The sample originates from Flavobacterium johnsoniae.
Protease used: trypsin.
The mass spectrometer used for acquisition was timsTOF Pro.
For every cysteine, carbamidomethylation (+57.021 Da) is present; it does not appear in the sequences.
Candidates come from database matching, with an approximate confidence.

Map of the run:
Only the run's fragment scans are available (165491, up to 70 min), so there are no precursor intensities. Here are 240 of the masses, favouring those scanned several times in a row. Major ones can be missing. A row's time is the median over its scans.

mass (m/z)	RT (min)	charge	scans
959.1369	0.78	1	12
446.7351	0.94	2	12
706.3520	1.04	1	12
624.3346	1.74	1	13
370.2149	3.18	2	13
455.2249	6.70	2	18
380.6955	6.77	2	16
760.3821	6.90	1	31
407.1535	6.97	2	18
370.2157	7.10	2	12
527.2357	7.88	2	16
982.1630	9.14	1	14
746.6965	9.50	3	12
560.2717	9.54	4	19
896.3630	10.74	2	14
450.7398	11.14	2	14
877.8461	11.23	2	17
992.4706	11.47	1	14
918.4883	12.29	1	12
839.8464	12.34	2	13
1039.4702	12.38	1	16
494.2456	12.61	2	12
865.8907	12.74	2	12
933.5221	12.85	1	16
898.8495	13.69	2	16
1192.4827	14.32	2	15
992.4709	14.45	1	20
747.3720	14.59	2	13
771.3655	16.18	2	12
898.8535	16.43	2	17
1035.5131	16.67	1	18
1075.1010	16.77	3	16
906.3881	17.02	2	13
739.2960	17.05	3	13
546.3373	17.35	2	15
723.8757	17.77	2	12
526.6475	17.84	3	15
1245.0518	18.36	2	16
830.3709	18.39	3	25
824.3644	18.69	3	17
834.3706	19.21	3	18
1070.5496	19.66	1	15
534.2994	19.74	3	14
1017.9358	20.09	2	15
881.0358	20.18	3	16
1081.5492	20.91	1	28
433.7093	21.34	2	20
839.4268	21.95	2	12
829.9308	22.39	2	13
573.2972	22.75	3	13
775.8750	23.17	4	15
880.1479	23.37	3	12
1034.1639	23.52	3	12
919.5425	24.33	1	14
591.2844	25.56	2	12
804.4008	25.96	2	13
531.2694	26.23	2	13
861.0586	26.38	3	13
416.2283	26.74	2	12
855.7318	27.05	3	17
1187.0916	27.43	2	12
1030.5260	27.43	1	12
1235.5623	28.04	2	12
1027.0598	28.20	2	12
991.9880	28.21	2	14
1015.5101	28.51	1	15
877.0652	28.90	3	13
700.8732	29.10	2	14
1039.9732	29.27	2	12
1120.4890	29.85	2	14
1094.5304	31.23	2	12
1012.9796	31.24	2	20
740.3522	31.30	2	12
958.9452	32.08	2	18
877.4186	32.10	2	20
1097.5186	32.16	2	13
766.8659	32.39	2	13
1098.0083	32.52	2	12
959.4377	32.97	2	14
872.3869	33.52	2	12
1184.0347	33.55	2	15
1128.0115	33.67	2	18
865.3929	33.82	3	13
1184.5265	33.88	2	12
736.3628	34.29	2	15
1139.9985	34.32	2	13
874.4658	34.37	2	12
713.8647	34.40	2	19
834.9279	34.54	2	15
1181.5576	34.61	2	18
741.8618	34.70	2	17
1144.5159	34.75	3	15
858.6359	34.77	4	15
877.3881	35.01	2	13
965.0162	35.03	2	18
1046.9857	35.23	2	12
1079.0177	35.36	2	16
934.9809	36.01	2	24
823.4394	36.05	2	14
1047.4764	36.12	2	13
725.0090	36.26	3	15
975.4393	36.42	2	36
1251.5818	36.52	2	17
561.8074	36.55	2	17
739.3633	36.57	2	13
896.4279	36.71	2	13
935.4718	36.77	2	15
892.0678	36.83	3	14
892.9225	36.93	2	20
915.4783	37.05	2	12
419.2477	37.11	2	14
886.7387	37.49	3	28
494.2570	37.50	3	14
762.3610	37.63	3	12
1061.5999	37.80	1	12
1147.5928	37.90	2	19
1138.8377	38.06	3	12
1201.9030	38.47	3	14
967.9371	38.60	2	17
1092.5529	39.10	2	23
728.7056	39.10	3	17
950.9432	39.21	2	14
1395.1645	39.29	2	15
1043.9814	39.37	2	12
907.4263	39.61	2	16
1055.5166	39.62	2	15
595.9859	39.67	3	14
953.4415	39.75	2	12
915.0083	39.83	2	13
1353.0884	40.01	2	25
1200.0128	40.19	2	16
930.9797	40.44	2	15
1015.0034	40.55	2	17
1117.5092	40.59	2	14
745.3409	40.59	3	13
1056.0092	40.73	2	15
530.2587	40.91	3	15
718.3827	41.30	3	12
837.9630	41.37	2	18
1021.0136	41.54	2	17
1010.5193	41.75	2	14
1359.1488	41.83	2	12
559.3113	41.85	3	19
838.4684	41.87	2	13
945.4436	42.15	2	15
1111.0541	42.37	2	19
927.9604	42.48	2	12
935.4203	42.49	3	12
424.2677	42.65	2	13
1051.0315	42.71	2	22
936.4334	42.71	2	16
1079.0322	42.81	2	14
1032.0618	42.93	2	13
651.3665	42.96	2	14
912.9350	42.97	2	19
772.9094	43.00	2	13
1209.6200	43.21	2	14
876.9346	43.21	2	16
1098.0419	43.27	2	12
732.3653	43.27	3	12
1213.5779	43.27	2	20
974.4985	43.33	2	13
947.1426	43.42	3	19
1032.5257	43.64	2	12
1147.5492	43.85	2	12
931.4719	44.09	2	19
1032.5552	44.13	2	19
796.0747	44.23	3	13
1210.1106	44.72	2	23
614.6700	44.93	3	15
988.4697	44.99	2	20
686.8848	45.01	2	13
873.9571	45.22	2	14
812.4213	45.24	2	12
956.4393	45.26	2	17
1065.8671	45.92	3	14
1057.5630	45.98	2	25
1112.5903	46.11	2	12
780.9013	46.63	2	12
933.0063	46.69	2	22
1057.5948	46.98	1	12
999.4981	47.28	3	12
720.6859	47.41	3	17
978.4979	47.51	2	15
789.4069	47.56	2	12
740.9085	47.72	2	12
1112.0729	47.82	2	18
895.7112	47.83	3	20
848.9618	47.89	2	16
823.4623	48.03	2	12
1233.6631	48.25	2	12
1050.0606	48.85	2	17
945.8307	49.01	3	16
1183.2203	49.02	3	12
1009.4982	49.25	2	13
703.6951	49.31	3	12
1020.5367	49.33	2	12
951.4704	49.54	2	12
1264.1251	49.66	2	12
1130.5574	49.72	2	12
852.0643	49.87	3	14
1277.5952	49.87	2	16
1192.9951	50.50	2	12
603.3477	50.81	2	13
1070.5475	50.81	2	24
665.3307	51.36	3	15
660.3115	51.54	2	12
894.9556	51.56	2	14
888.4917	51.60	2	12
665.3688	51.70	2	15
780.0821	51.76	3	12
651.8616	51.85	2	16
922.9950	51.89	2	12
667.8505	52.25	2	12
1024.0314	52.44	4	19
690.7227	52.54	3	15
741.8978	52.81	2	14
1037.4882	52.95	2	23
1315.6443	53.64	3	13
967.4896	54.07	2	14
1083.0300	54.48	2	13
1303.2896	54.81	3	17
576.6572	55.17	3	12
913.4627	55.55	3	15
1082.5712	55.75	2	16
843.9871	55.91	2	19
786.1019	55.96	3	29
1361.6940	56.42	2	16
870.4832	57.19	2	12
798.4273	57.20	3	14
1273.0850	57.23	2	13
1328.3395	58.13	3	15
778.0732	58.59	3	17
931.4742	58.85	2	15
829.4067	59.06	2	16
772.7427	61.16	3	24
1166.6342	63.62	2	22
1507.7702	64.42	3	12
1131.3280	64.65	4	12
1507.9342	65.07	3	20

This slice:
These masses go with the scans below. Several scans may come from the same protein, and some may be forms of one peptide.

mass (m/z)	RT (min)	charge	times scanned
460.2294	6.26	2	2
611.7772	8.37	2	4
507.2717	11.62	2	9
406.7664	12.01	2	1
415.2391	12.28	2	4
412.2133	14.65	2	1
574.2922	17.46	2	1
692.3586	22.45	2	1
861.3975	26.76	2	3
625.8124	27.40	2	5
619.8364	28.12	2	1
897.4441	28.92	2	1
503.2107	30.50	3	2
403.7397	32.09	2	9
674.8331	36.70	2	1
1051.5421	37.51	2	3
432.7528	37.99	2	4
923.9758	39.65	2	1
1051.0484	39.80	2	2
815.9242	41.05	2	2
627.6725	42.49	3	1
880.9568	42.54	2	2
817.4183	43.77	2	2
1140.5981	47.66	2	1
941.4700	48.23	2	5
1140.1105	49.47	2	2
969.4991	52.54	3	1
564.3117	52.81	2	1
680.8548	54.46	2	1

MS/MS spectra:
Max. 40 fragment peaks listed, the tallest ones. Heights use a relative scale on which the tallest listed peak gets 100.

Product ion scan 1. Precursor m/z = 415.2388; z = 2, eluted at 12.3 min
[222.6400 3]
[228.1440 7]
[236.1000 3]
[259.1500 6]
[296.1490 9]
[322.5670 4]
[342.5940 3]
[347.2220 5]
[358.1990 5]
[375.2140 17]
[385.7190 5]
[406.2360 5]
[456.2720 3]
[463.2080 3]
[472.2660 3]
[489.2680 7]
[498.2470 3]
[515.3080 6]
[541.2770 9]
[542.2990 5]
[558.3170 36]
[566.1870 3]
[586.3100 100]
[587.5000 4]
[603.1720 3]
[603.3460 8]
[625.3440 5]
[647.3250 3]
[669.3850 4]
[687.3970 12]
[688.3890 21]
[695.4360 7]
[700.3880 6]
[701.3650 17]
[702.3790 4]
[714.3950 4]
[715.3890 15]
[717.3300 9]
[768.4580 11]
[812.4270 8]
Assignments:
b2 +AR: 228.14
b3 +F: 375.21
b4 +P: 472.27
b5 +N: 586.31
a3: 347.22
a5: 558.32
precursor-18(2+): 406.24
Best hit: ARFPNPK
Certainty: leaning, 75%
Could also be: none found
Protein: Efflux transporter, RND family, MFP subunit (Fjoh_4132, A5FCD4), if the peptide is right

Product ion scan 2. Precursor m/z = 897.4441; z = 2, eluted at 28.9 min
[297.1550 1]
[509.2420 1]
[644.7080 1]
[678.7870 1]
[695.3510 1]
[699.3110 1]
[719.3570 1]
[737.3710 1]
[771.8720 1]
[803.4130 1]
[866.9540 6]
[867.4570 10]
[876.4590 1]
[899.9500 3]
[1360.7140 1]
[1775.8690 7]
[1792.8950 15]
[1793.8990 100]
Assignments:
b6: 737.37
b6-18: 719.36
Best hit: QYNALFHSDTVQSVGK
Certainty: tentative, 60%
Could also be: none found
Protein: cysteine desulfurase (Fjoh_2511, A5FGX3), if the peptide is right

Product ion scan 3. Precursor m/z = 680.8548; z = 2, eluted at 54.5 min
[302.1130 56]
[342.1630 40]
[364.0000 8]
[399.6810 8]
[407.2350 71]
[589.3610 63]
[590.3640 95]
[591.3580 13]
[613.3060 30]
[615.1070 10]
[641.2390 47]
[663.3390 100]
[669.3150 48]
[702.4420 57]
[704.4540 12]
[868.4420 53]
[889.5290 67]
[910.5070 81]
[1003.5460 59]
Assignments:
y5: 589.36
y6 +L: 702.44
y8 +DW: 1003.55
Best hit: EDIDWLIESLK
Certainty: fairly confident, 90%
Could also be: none found
Protein: cysteine desulfurase (Fjoh_2511, A5FGX3)

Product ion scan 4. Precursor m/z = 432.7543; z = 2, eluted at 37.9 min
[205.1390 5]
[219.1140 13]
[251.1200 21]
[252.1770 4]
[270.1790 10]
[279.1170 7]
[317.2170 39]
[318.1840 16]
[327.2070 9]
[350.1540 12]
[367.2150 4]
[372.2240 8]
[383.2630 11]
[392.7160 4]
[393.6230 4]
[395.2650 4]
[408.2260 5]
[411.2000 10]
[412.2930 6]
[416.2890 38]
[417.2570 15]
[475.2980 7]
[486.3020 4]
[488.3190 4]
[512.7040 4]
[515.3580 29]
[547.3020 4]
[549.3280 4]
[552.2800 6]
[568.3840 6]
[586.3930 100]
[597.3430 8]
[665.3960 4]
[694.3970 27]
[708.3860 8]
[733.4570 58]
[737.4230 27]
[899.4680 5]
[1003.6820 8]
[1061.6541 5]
Assignments:
y3 +LGK: 317.22
y4 +V: 416.29
y5 +V: 515.36
y6 +A: 586.39
y7 +F: 733.46
b2 +MF: 279.12
b3 +A: 350.15
a2: 251.12
internal FA: 219.11
internal FAV: 318.18
internal AVVL: 383.26
Best hit: MFAVVLGK
Certainty: confident, 99%
Could also be: none found
Protein: Efflux transporter, RND family, MFP subunit (Fjoh_4132, A5FCD4)

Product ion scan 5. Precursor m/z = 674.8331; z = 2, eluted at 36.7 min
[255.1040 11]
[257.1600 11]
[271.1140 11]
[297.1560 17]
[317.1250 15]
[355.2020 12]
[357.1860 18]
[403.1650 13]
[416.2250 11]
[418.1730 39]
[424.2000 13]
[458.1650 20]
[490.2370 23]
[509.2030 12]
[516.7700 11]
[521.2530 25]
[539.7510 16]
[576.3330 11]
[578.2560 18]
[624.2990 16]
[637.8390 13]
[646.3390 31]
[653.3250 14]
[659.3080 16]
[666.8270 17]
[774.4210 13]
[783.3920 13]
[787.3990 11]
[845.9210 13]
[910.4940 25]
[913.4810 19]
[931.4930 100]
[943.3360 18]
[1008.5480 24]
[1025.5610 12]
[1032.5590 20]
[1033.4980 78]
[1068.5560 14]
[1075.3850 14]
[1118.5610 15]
Assignments:
y8: 931.49
y9(2+) +T: 516.77
b3 +CGV: 317.13
b4 +T: 418.17
y8-18: 913.48
internal PNMD: 458.17
Best hit: CGVTPNMDLLTK
Certainty: tentative, 60%
Could also be: none found
Protein: DUF2853 family protein (Fjoh_2782, A5FG68), if the peptide is right

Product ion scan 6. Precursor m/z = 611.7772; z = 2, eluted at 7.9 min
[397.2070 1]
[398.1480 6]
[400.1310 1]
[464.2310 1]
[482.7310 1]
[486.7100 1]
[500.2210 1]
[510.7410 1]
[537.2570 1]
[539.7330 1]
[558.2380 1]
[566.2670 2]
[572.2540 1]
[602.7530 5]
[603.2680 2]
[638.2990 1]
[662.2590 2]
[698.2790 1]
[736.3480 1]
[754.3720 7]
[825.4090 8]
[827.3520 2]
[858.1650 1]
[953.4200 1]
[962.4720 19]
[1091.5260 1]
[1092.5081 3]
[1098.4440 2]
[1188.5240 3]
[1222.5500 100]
Assignments:
y3 +YSK: 397.21
y6 +TQQ: 754.37
y7 +A: 825.41
y8 +H: 962.47
b3 +MEH: 398.15
y9-18(2+): 537.26
precursor-17(2+): 603.27
precursor: 1222.55
Best hit: MEHATQQYSK
Certainty: confident, 99%
Could also be: none found
Protein: DUF305 domain-containing protein (Fjoh_3077, A5FFC3)

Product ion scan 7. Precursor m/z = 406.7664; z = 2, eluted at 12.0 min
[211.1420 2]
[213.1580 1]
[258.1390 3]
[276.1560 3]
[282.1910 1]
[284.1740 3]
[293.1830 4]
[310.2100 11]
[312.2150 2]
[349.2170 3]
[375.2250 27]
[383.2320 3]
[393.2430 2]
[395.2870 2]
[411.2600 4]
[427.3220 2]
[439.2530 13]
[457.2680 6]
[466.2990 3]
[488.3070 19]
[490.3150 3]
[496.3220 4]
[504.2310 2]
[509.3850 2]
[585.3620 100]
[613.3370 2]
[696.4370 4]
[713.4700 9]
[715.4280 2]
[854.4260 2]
Assignments:
y2 +EK: 276.16
y3 +V: 375.23
y4 +L: 488.31
y5 +P: 585.36
y5(2+): 293.18
y6-17: 696.44
b2-17: 211.14
internal LV: 213.16
internal PLVE: 439.25
Best hit: VKPLVEK
Certainty: fairly confident, 95%
Could also be: none found
Protein: Efflux transporter, RND family, MFP subunit (Fjoh_4132, A5FCD4)

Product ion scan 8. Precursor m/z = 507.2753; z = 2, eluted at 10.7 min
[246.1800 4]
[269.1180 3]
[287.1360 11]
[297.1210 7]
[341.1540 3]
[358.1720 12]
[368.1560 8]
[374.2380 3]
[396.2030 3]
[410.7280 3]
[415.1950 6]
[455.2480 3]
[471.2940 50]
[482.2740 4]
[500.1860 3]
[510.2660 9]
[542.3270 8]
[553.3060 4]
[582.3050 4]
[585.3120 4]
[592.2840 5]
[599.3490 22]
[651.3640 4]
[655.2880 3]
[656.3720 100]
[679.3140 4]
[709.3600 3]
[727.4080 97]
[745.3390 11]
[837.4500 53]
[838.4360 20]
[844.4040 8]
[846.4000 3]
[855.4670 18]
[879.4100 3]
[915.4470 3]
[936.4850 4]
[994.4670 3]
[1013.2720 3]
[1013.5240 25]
Assignments:
y2 +VK: 246.18
y3 +Q: 374.24
y4 +P: 471.29
y5 +A: 542.33
y6 +G: 599.35
y7 +G: 656.37
y8 +A: 727.41
y9 +Q: 855.47
b3 +SAQ: 287.14
b4 +A: 358.17
b5 +G: 415.20
y9-17: 838.44
y10-17(2+): 455.25
Best hit: SAQAGGAPQVK
Certainty: confident, 99%
Could also be: none found
Protein: Efflux transporter, RND family, MFP subunit (Fjoh_4132, A5FCD4)

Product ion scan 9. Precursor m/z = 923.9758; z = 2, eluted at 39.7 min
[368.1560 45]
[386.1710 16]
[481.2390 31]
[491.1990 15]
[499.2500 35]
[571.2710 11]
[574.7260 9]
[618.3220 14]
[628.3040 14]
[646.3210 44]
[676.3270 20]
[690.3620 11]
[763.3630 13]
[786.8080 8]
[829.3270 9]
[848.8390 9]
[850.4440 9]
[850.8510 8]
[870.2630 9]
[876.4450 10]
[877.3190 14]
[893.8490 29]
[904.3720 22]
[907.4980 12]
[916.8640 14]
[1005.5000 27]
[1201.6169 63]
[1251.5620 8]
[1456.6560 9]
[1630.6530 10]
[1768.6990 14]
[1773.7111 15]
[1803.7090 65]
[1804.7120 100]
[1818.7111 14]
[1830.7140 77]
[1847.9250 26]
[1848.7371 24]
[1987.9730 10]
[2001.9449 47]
Assignments:
y7: 676.33
y8 +S: 763.36
y9 +L: 876.45
y10 +E: 1005.50
y12 +PV: 1201.62
b3 +EQQ: 386.17
b4 +I: 499.25
b5 +F: 646.32
y16-18(2+): 850.44
b3-18: 368.16
b4-18: 481.24
b5-18: 628.30
a5: 618.32
Best hit: EQQIFPVELSGQGTTGR
Certainty: fairly confident, 90%
Could also be: none found
Protein: Hypothetical lipoprotein (Fjoh_3915, A5FCZ6)

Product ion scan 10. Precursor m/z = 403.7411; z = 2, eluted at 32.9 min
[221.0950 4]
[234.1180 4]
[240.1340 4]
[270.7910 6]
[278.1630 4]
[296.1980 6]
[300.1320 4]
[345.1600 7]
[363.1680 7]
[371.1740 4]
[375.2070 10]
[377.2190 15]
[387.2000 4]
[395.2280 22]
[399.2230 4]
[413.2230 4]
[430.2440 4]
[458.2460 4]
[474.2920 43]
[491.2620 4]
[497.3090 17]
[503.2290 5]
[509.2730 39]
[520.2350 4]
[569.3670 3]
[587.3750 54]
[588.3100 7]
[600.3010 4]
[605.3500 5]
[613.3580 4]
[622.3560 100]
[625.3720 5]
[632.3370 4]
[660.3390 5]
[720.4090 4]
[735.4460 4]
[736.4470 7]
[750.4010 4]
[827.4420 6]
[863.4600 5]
Assignments:
y3 +FTK: 395.23
y4 +N: 509.27
y5 +L: 622.36
y6 +L: 735.45
y3-18: 377.22
y4-18: 491.26
internal NFT: 363.17
Best hit: ALLNFTK
Certainty: fairly confident, 95%
Could also be: none found
Protein: Efflux transporter, RND family, MFP subunit (Fjoh_4132, A5FCD4)

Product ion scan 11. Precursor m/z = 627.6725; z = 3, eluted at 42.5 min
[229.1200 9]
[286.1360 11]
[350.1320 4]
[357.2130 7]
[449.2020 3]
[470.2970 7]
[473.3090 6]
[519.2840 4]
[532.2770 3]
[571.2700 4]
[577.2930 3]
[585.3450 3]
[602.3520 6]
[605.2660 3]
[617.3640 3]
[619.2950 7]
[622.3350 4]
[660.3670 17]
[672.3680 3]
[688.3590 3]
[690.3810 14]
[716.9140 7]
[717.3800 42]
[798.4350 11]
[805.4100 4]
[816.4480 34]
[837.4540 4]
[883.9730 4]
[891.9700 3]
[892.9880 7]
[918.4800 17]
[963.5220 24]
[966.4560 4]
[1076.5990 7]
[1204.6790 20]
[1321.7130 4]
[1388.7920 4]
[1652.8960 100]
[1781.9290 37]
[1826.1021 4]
Assignments:
y5: 473.31
y6 +E: 602.35
y7 +D: 717.38
y8 +V: 816.45
y9 +F: 963.52
y10 +I: 1076.60
y11 +K: 1204.68
y12(2+) +D: 660.37
y13(2+) +I: 716.91
y14(2+) +Y: 798.44
y15 +G: 1652.90
y16 +E: 1781.93
b2 +VE: 229.12
b3 +G: 286.14
b4 +Y: 449.20
b7 +IDK: 805.41
b8 +I: 918.48
internal IDK: 357.21
internal IDKI: 470.30
Best hit: VEGYIDKIFVDEGAVVK
Certainty: confident, 99%
Could also be: none found
Protein: Efflux transporter, RND family, MFP subunit (Fjoh_4132, A5FCD4)

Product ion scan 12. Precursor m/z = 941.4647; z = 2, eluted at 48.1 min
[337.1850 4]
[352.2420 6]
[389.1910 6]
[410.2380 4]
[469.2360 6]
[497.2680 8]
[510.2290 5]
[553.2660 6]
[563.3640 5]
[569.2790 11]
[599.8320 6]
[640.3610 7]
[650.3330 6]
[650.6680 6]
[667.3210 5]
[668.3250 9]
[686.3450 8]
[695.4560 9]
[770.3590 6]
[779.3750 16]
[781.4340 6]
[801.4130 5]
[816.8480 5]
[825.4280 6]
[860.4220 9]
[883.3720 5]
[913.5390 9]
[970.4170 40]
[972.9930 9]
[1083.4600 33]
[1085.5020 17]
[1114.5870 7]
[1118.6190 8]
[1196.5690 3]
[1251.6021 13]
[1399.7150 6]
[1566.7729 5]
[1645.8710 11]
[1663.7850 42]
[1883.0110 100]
Assignments:
y4: 553.27
y8: 883.37
y9 +S: 970.42
y11 +LL: 1196.57
y15: 1566.77
b7: 686.35
b11: 1114.59
y16-18: 1645.87
b7-18: 668.33
b8-18: 781.43
Best hit: SMPAVSLLLSDGSAYDQK
Certainty: fairly confident, 90%
Could also be: none found
Protein: Efflux transporter, RND family, MFP subunit (Fjoh_4132, A5FCD4)

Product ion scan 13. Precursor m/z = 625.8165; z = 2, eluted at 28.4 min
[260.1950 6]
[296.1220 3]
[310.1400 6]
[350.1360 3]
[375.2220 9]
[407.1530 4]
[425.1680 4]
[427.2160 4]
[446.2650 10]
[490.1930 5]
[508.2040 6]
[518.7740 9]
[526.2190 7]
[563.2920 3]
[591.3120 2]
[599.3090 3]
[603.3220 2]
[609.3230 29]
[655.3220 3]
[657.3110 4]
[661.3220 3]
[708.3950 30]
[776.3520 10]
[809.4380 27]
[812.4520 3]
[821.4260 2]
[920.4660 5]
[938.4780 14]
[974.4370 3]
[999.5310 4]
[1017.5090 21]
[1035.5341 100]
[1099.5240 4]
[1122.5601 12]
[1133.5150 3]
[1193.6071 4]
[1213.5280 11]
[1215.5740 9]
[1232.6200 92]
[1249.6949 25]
Assignments:
y2 +LK: 260.20
y3 +D: 375.22
y4 +A: 446.27
y5 +Y: 609.32
y6 +V: 708.40
y7 +T: 809.44
y8 +E: 938.48
y9 +P: 1035.53
y10 +S: 1122.56
y5-18: 591.31
y8-18: 920.47
y9-18: 1017.51
b3-17: 296.12
b4-17: 425.17
b5-17: 526.22
internal YAD: 350.14
internal PETV: 427.22
internal PETVYA: 661.32
Best hit: QSPETVYADLK
Certainty: confident, 99%
Could also be: none found
Protein: Efflux transporter, RND family, MFP subunit (Fjoh_4132, A5FCD4)

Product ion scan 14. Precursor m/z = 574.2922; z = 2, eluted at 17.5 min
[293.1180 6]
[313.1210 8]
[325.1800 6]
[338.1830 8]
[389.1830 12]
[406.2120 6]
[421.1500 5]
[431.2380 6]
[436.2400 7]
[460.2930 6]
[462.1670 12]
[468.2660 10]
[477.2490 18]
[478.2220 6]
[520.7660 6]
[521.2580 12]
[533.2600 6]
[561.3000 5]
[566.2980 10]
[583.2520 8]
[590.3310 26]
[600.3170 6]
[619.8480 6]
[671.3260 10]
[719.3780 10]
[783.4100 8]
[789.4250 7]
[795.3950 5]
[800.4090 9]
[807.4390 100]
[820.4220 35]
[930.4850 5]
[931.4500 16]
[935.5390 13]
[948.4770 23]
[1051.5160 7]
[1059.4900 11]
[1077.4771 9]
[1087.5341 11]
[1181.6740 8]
Assignments:
y3 +QMK: 406.21
y4 +A: 477.25
y5 +I: 590.33
y6 +E: 719.38
y7 +T: 820.42
y8 +Q: 948.48
b6: 671.33
y3-17: 389.18
y8-17: 931.45
Best hit: AQQTEIAQMK
Certainty: confident, 99%
Could also be: none found
Protein: DUF305 domain-containing protein (Fjoh_3077, A5FFC3)

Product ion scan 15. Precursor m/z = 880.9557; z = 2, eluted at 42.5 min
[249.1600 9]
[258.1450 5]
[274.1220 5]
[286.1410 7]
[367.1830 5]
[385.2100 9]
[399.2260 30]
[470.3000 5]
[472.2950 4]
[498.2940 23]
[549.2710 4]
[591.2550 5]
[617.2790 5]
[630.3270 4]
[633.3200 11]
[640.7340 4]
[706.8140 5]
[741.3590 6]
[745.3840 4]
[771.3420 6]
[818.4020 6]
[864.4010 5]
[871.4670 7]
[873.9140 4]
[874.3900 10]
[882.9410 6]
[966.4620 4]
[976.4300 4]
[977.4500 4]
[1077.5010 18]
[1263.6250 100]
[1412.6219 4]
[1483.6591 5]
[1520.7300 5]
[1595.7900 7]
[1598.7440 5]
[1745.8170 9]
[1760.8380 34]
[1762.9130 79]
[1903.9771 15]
Assignments:
y11: 1263.63
b3 +DGI: 286.14
b4 +I: 399.23
b5 +V: 498.29
a3: 258.15
a5: 470.30
Best hit: DGIIVPQSATFELQDK
Certainty: tentative, 60%
Could also be: none found
Protein: Efflux transporter, RND family, MFP subunit (Fjoh_4132, A5FCD4), if the peptide is right

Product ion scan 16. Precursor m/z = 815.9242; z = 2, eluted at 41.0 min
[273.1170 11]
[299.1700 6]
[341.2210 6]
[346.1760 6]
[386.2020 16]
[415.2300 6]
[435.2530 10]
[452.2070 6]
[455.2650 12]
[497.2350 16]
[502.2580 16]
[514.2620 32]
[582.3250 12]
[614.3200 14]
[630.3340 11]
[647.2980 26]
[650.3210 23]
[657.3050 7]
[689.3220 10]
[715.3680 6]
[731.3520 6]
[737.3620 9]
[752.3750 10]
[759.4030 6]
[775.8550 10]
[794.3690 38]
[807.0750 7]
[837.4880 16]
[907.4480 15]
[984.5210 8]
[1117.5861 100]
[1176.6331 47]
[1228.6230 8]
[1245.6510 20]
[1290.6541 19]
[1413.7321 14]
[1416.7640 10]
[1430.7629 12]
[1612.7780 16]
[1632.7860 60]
Assignments:
y6: 647.30
y7 +F: 794.37
y8 +I: 907.45
y10 +PL: 1117.59
y11 +Q: 1245.65
b3 +NTG: 273.12
b4 +L: 386.20
b5 +Q: 514.26
b8 +PLI: 837.49
y9-17(2+): 502.26
y11-17: 1228.62
y11-18(2+): 614.32
b5-17: 497.24
internal GLQ: 299.17
Best hit: NTGLQPLIFGGEQEK
Certainty: fairly confident, 90%
Could also be: none found
Protein: cysteine desulfurase (Fjoh_2511, A5FGX3)

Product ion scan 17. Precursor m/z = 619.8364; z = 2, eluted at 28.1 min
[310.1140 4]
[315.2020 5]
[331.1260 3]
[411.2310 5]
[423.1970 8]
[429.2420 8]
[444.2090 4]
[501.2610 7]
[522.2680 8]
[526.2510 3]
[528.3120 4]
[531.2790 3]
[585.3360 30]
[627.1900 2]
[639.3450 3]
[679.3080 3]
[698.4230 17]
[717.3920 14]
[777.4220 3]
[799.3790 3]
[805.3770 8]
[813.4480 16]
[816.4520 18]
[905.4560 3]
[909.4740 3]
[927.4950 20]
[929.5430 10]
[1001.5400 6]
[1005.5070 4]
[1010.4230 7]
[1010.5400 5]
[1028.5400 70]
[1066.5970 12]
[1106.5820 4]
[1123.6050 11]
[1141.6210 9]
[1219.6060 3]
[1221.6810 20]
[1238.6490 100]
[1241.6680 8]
Assignments:
y9: 1010.54
b4: 429.24
b5 +V: 528.31
b9: 1005.51
y5-17: 531.28
b4-18: 411.23
Best hit: DISIVYNSISK
Certainty: tentative, 60%
Could also be: none found
Protein: Dipeptidyl aminopeptidase/acylaminoacyl-peptidase-like protein (Fjoh_5044, A5F9S7), if the peptide is right

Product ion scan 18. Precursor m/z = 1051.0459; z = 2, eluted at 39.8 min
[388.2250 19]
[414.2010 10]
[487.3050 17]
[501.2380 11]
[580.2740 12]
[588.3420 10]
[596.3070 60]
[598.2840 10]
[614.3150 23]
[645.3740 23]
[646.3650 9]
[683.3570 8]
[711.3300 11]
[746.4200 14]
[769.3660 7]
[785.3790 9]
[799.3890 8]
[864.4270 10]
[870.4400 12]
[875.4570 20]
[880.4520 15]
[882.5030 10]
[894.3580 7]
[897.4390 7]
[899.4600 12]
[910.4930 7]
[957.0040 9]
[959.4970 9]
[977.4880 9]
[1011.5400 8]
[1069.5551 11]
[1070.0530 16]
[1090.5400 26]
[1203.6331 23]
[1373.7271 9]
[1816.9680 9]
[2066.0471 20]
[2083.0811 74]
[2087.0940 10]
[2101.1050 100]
Assignments:
y3 +NVR: 388.23
y4 +V: 487.31
y5 +T: 588.34
y6 +G: 645.37
y7 +T: 746.42
y8 +E: 875.46
y10 +NT: 1090.54
y11 +I: 1203.63
y13 +GL: 1373.73
y17: 1816.97
b4: 414.20
b6 +TV: 614.32
b8 +NG: 785.38
b10 +LI: 1011.54
y9-17: 959.50
y18-17(2+): 957.00
b6-18: 596.31
b7-17: 711.33
b9-18: 880.45
Best hit: GNIETVNGLINTETGTVNVR
Certainty: confident, 99%
Could also be: none found
Protein: Efflux transporter, RND family, MFP subunit (Fjoh_4132, A5FCD4)

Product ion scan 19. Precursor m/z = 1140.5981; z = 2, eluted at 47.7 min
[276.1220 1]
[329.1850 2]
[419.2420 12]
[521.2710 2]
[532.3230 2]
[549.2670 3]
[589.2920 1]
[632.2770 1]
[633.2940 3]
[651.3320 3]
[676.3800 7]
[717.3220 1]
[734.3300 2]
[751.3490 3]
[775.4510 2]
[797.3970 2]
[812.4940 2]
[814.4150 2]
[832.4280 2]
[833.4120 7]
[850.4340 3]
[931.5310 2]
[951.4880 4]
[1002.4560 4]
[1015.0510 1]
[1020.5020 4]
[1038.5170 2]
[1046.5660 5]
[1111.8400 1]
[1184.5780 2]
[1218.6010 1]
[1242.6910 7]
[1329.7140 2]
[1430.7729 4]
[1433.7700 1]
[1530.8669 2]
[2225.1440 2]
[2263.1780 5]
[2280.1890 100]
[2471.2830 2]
Assignments:
y3 +PFR: 419.24
y4 +I: 532.32
y6 +GS: 676.38
y7 +V: 775.45
y9 +GV: 931.53
y10 +N(+0.98): 1046.57
y12 +PV: 1242.69
y13 +S: 1329.71
y14 +T: 1430.77
b3 +TNL: 329.19
b5 +GY: 549.27
b8 +TTV: 850.43
b9 +T: 951.49
b10 +S: 1038.52
b6-17: 633.29
b7-17: 734.33
b8-18: 832.43
b8-17: 833.41
b10-18: 1020.50
a5: 521.27
precursor: 2280.19
Best hit: TNLGYTTVTSPVN(+0.98)GVVGSIPFR
Certainty: confident, 98%
Could also be: none found
Protein: Efflux transporter, RND family, MFP subunit (Fjoh_4132, A5FCD4)

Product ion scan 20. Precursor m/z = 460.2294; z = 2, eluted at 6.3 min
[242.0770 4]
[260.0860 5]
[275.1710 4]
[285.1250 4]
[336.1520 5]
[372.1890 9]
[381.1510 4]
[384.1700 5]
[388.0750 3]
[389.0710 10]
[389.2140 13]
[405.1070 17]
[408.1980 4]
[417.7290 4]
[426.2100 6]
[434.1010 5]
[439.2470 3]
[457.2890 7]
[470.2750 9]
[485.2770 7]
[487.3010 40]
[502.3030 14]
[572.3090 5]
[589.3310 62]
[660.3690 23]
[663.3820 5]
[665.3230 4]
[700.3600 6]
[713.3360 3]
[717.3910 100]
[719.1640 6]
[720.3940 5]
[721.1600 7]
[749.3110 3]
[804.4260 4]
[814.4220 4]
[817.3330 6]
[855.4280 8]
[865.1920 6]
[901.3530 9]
Assignments:
y2 +QK: 275.17
y3 +N: 389.21
y4 +L: 502.30
y5 +S: 589.33
y6 +A: 660.37
y7 +G: 717.39
y8 +S: 804.43
b3 +DSG: 260.09
y3-17: 372.19
y4-17: 485.28
y5-17: 572.31
y7-17: 700.36
b3-18: 242.08
Best hit: DSGASLNQK
Certainty: confident, 99%
Could also be: none found
Protein: Efflux transporter, RND family, MFP subunit (Fjoh_4132, A5FCD4)

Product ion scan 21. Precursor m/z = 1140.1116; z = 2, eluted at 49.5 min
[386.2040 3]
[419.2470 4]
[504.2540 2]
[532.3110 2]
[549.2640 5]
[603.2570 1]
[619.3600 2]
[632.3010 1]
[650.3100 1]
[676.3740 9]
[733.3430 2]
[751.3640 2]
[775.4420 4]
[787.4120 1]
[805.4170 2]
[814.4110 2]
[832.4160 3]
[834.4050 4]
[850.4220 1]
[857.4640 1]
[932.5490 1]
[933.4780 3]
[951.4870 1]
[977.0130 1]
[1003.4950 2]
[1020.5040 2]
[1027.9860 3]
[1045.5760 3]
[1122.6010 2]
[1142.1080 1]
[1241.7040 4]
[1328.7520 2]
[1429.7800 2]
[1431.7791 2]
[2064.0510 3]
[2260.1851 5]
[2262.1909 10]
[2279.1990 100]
Relative to scan 19, this peptide measures about 0.97 Da lighter. Shared peaks include that scan's b5, b8, b9, y3, y6 and y7. Moved by the same mass: that scan's y10 to 1045.58, y12 to 1241.70, y13 to 1328.75, y14 to 1429.78.
Assignments:
y3 +PFR: 419.25
y5 +SI: 619.36
y6 +G: 676.37
y7 +V: 775.44
y10 +NGV: 1045.58
y12 +PV: 1241.70
y13 +S: 1328.75
y14 +T: 1429.78
b4: 386.20
b5 +Y: 549.26
b6 +T: 650.31
b7 +T: 751.36
b8 +V: 850.42
b9 +T: 951.49
y17-17(2+): 857.46
b6-18: 632.30
b7-18: 733.34
b8-18: 832.42
b9-18: 933.48
b10-18: 1020.50
precursor: 2279.20
Best hit: TNLGYTTVTSPVNGVVGSIPFR
Certainty: confident, 99%
Could also be: none found
Protein: Efflux transporter, RND family, MFP subunit (Fjoh_4132, A5FCD4)

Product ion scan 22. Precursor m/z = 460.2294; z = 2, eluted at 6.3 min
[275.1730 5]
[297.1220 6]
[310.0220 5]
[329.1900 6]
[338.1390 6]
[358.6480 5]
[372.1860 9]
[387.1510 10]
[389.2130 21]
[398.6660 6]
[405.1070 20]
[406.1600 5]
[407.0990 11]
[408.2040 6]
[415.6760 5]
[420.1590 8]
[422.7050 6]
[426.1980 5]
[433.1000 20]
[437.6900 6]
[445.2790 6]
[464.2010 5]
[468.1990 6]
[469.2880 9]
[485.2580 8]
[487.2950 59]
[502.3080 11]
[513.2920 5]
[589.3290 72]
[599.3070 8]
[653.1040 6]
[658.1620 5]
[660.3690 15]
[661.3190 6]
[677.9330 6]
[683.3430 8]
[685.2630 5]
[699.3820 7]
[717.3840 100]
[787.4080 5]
The same precursor as scan 20 and at about the same time. The peaks in common include that scan's y2, y3, y4, y5, y6 and y7.
Assignments:
y2 +QK: 275.17
y3 +N: 389.21
y4 +L: 502.31
y5 +S: 589.33
y6 +A: 660.37
y7 +G: 717.38
y3-17: 372.19
y7-18: 699.38
y8-17: 787.41
Best hit: DSGASLNQK
Certainty: confident, 99%
Could also be: none found
Protein: Efflux transporter, RND family, MFP subunit (Fjoh_4132, A5FCD4)

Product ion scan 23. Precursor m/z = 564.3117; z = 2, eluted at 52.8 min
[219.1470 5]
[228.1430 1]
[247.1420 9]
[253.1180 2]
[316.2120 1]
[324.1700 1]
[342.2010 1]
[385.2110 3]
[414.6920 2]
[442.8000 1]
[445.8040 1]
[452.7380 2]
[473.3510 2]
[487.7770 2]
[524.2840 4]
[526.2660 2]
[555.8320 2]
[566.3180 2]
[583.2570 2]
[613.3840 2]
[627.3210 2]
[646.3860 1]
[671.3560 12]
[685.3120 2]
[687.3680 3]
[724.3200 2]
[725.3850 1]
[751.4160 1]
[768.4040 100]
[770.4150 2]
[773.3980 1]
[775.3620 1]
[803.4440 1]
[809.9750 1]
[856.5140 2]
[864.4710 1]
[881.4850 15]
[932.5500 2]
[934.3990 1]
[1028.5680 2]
Assignments:
y4: 524.28
y5 +F: 671.36
y6 +P: 768.40
y7 +L: 881.49
y8 +F: 1028.57
b2 +VF: 247.14
b6: 751.42
y7-17: 864.47
a2: 219.15
Best hit: VFLPFFTTR
Certainty: fairly confident, 90%
Could also be: none found
Protein: histidine kinase (SAMN05444388_101612, A0A1M5GXS0)

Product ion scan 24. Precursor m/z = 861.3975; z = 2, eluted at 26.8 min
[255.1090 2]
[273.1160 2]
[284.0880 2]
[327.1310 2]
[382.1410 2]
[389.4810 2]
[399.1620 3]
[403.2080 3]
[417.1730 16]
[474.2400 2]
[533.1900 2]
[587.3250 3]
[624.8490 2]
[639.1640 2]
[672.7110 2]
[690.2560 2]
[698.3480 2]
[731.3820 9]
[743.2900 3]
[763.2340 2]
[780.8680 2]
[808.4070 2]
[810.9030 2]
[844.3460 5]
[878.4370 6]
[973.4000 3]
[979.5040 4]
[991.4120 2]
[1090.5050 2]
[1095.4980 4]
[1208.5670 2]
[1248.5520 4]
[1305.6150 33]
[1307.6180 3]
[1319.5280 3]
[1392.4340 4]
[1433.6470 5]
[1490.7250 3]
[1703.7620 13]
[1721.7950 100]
Assignments: none
Best hit: none found

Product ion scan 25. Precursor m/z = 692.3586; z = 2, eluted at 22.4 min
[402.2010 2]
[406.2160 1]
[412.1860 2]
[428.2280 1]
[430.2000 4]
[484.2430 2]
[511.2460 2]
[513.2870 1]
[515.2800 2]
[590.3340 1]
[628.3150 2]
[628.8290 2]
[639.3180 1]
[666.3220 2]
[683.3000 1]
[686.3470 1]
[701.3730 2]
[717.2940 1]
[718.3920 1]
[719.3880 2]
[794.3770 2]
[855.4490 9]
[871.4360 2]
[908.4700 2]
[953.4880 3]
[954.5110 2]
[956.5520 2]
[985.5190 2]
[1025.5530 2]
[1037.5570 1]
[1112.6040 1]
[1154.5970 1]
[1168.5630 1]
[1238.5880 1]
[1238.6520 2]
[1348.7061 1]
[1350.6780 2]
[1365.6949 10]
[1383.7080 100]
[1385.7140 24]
Assignments:
y4: 406.22
y6 +IA: 590.33
y7 +Q: 718.39
y8 +H: 855.45
y8(2+): 428.23
y9 +V: 954.51
y10 +A: 1025.55
y10(2+): 513.29
y11 +E: 1154.60
y12(2+) +T: 628.32
b5: 430.20
b7 +VH: 666.32
b8 +Q: 794.38
y7-17: 701.37
b5-18: 412.19
b6-18: 511.25
precursor: 1383.71
Best hit: AGTEAVHQIAGMAK
Certainty: confident, 99%
Could also be: none found
Protein: cysteine desulfurase (Fjoh_2511, A5FGX3)
Probable co-eluting peptide: ASDKINAYGTFAK, 2+, precursor 693.36. Ions: b4 402.20, b5 515.28, y6 686.35, y10 1112.60, b11 1168.56

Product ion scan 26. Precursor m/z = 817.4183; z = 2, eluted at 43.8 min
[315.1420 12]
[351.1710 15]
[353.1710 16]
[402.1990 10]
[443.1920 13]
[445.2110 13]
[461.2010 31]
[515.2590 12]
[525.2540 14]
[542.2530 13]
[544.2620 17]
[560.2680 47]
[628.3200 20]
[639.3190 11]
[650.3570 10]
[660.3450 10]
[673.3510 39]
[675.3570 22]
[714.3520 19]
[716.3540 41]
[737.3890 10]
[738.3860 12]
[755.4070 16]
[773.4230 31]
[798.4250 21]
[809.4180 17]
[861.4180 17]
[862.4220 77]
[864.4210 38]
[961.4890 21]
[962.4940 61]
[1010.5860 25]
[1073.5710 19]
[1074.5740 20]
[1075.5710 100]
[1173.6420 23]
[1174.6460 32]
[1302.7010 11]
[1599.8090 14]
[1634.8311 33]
Assignments: none
Best hit: no confident match
A peptide near this m/z would explain some peaks: ASSSQVLVFSYIGM(+15.99)K, 2+, precursor 816.92. Ions: y3 351.17, b5 461.20, b6 560.27, b7 673.35, y6 714.35, y7 861.42, y9 1073.57

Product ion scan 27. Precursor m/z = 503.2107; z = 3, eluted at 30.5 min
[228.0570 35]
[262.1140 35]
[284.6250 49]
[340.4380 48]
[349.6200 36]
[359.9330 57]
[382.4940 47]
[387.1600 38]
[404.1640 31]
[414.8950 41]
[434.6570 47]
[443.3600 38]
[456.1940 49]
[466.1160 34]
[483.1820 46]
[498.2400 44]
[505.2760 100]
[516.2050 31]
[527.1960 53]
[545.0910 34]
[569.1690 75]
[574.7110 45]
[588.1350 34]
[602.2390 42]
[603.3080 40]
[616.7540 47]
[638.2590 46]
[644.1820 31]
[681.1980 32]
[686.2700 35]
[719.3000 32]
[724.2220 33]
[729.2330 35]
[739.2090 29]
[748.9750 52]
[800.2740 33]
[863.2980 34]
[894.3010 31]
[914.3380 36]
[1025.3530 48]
Assignments: none
Best hit: no confident match

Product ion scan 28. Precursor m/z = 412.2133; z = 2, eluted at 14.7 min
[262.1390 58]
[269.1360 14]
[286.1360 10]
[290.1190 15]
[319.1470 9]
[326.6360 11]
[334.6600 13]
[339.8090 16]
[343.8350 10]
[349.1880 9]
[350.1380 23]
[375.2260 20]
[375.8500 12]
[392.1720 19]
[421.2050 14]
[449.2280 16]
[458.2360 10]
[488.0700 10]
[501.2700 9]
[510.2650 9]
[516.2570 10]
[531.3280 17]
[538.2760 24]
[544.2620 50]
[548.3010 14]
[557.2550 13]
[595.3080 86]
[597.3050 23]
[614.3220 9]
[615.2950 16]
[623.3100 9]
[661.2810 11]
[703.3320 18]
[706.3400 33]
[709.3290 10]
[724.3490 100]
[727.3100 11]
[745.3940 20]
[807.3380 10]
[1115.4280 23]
Compared with scan 11, the neutral mass is about 1057.58 Da lighter. Recurring here: scan 11's b3. Moved by the same mass: that scan's y15 to 595.31 (y5 here), y16 to 724.35 (y6 here).
Assignments:
y2 +DK: 262.14
y3 +I: 375.23
y5 +GY: 595.31
y6 +E: 724.35
b3 +VEG: 286.14
y6-18: 706.34
Best hit: VEGYIDK
Certainty: confident, 99%
Could also be: none found
Protein: Efflux transporter, RND family, MFP subunit (Fjoh_4132, A5FCD4)

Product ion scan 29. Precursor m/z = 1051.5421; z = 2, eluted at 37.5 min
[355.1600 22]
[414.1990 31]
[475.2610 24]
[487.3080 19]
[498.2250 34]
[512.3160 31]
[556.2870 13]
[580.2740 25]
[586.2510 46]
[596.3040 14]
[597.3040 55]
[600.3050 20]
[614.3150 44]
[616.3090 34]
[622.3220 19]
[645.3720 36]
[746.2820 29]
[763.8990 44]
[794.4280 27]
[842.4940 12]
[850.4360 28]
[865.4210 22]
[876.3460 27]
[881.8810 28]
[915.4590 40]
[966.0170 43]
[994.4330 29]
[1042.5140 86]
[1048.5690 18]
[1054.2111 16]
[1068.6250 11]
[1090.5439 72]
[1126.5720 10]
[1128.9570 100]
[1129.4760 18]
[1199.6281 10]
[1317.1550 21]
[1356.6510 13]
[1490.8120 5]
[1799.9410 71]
Relative to scan 18, this peptide measures about 0.99 Da heavier. Shared peaks include scan 18's b4, b6, y4, y6 and y10.
Assignments:
y4: 487.31
y6 +GT: 645.37
y10: 1090.54
y15(2+): 794.43
y18(2+) +IET: 966.02
b4: 414.20
b6 +TV: 614.32
b11: 1126.57
b13 +TE: 1356.65
y17-18: 1799.94
b5-17: 498.23
b6-18: 596.30
precursor-18(2+): 1042.51
Best hit: GNIETVN(+0.98)GLINTETGTVNVR
Certainty: tentative, 60%
Could also be: none found
Protein: Efflux transporter, RND family, MFP subunit (Fjoh_4132, A5FCD4), if the peptide is right

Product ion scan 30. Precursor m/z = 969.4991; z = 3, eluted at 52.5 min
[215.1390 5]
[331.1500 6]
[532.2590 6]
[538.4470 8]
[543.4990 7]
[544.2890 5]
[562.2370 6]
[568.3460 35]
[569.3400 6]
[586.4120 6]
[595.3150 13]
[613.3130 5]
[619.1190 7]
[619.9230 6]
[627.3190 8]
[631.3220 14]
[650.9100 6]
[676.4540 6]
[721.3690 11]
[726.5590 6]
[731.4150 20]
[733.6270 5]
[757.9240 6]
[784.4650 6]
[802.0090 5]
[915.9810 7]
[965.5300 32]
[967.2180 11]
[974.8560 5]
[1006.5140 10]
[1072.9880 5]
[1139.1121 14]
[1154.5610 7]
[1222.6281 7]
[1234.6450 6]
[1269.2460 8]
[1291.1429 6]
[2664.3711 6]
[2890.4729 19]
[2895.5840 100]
Assignments: none
Best hit: not identified

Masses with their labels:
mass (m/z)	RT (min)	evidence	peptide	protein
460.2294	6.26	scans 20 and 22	DSGASLNQK	Efflux transporter, RND family, MFP subunit (A5FCD4)
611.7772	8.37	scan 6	MEHATQQYSK	DUF305 domain-containing protein (A5FFC3)
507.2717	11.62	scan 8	SAQAGGAPQVK	Efflux transporter, RND family, MFP subunit (A5FCD4)
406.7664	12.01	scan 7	VKPLVEK	Efflux transporter, RND family, MFP subunit (A5FCD4)
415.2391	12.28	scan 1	ARFPNPK (uncertain)	Efflux transporter, RND family, MFP subunit (A5FCD4), if the peptide is right
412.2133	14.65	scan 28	VEGYIDK	Efflux transporter, RND family, MFP subunit (A5FCD4)
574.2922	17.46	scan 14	AQQTEIAQMK	DUF305 domain-containing protein (A5FFC3)
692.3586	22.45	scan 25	AGTEAVHQIAGMAK	cysteine desulfurase (A5FGX3)
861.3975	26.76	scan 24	not assigned	-
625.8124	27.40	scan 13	QSPETVYADLK	Efflux transporter, RND family, MFP subunit (A5FCD4)
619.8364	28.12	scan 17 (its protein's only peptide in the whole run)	DISIVYNSISK (uncertain)	Dipeptidyl aminopeptidase/acylaminoacyl-peptidase-like protein (A5F9S7), if the peptide is right (rests on one peptide)
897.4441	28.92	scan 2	QYNALFHSDTVQSVGK (uncertain)	cysteine desulfurase (A5FGX3), if the peptide is right
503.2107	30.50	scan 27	not assigned	-
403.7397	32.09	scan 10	ALLNFTK	Efflux transporter, RND family, MFP subunit (A5FCD4)
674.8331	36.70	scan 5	CGVTPNMDLLTK (uncertain)	DUF2853 family protein (A5FG68), if the peptide is right
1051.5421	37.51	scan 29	GNIETVN(+0.98)GLINTETGTVNVR (uncertain)	Efflux transporter, RND family, MFP subunit (A5FCD4), if the peptide is right
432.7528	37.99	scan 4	MFAVVLGK	Efflux transporter, RND family, MFP subunit (A5FCD4)
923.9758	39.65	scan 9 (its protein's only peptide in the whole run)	EQQIFPVELSGQGTTGR	Hypothetical lipoprotein (A5FCZ6) (rests on one peptide)
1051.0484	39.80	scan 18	GNIETVNGLINTETGTVNVR	Efflux transporter, RND family, MFP subunit (A5FCD4)
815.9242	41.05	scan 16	NTGLQPLIFGGEQEK	cysteine desulfurase (A5FGX3)
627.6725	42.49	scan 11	VEGYIDKIFVDEGAVVK	Efflux transporter, RND family, MFP subunit (A5FCD4)
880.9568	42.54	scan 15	DGIIVPQSATFELQDK (uncertain)	Efflux transporter, RND family, MFP subunit (A5FCD4), if the peptide is right
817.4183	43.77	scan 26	not assigned	-
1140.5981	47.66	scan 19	TNLGYTTVTSPVN(+0.98)GVVGSIPFR	Efflux transporter, RND family, MFP subunit (A5FCD4)
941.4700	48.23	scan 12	SMPAVSLLLSDGSAYDQK	Efflux transporter, RND family, MFP subunit (A5FCD4)
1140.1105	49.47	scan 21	TNLGYTTVTSPVNGVVGSIPFR	Efflux transporter, RND family, MFP subunit (A5FCD4)
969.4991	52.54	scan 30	not assigned	-
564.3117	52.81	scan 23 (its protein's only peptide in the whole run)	VFLPFFTTR	histidine kinase (A0A1M5GXS0) (rests on one peptide)
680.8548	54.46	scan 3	EDIDWLIESLK	cysteine desulfurase (A5FGX3)

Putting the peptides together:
- Scans 3, 16 and 25: 3 peptides of cysteine desulfurase (Fjoh_2511, A5FGX3). These scans cover residues 232-246, 250-263 and 377-387 of its 389 residues. Scan 2 may belong here too.
- Scans 4, 7, 8, 10, 11, 12, 13, 18, 19, 20, 21, 22 and 28: 11 peptides of Efflux transporter, RND family, MFP subunit (Fjoh_4132, A5FCD4). These scans cover residues 25-35, 69-85, 126-132, 166-187, 219-234, 237-274, 316-323 and 374-384 of its 384 residues. Scans 1, 15 and 29 may belong here too.
- Scans 6 and 14: 2 peptides of DUF305 domain-containing protein (Fjoh_3077, A5FFC3). These scans cover residues 3-12 and 146-155 of its 164 residues.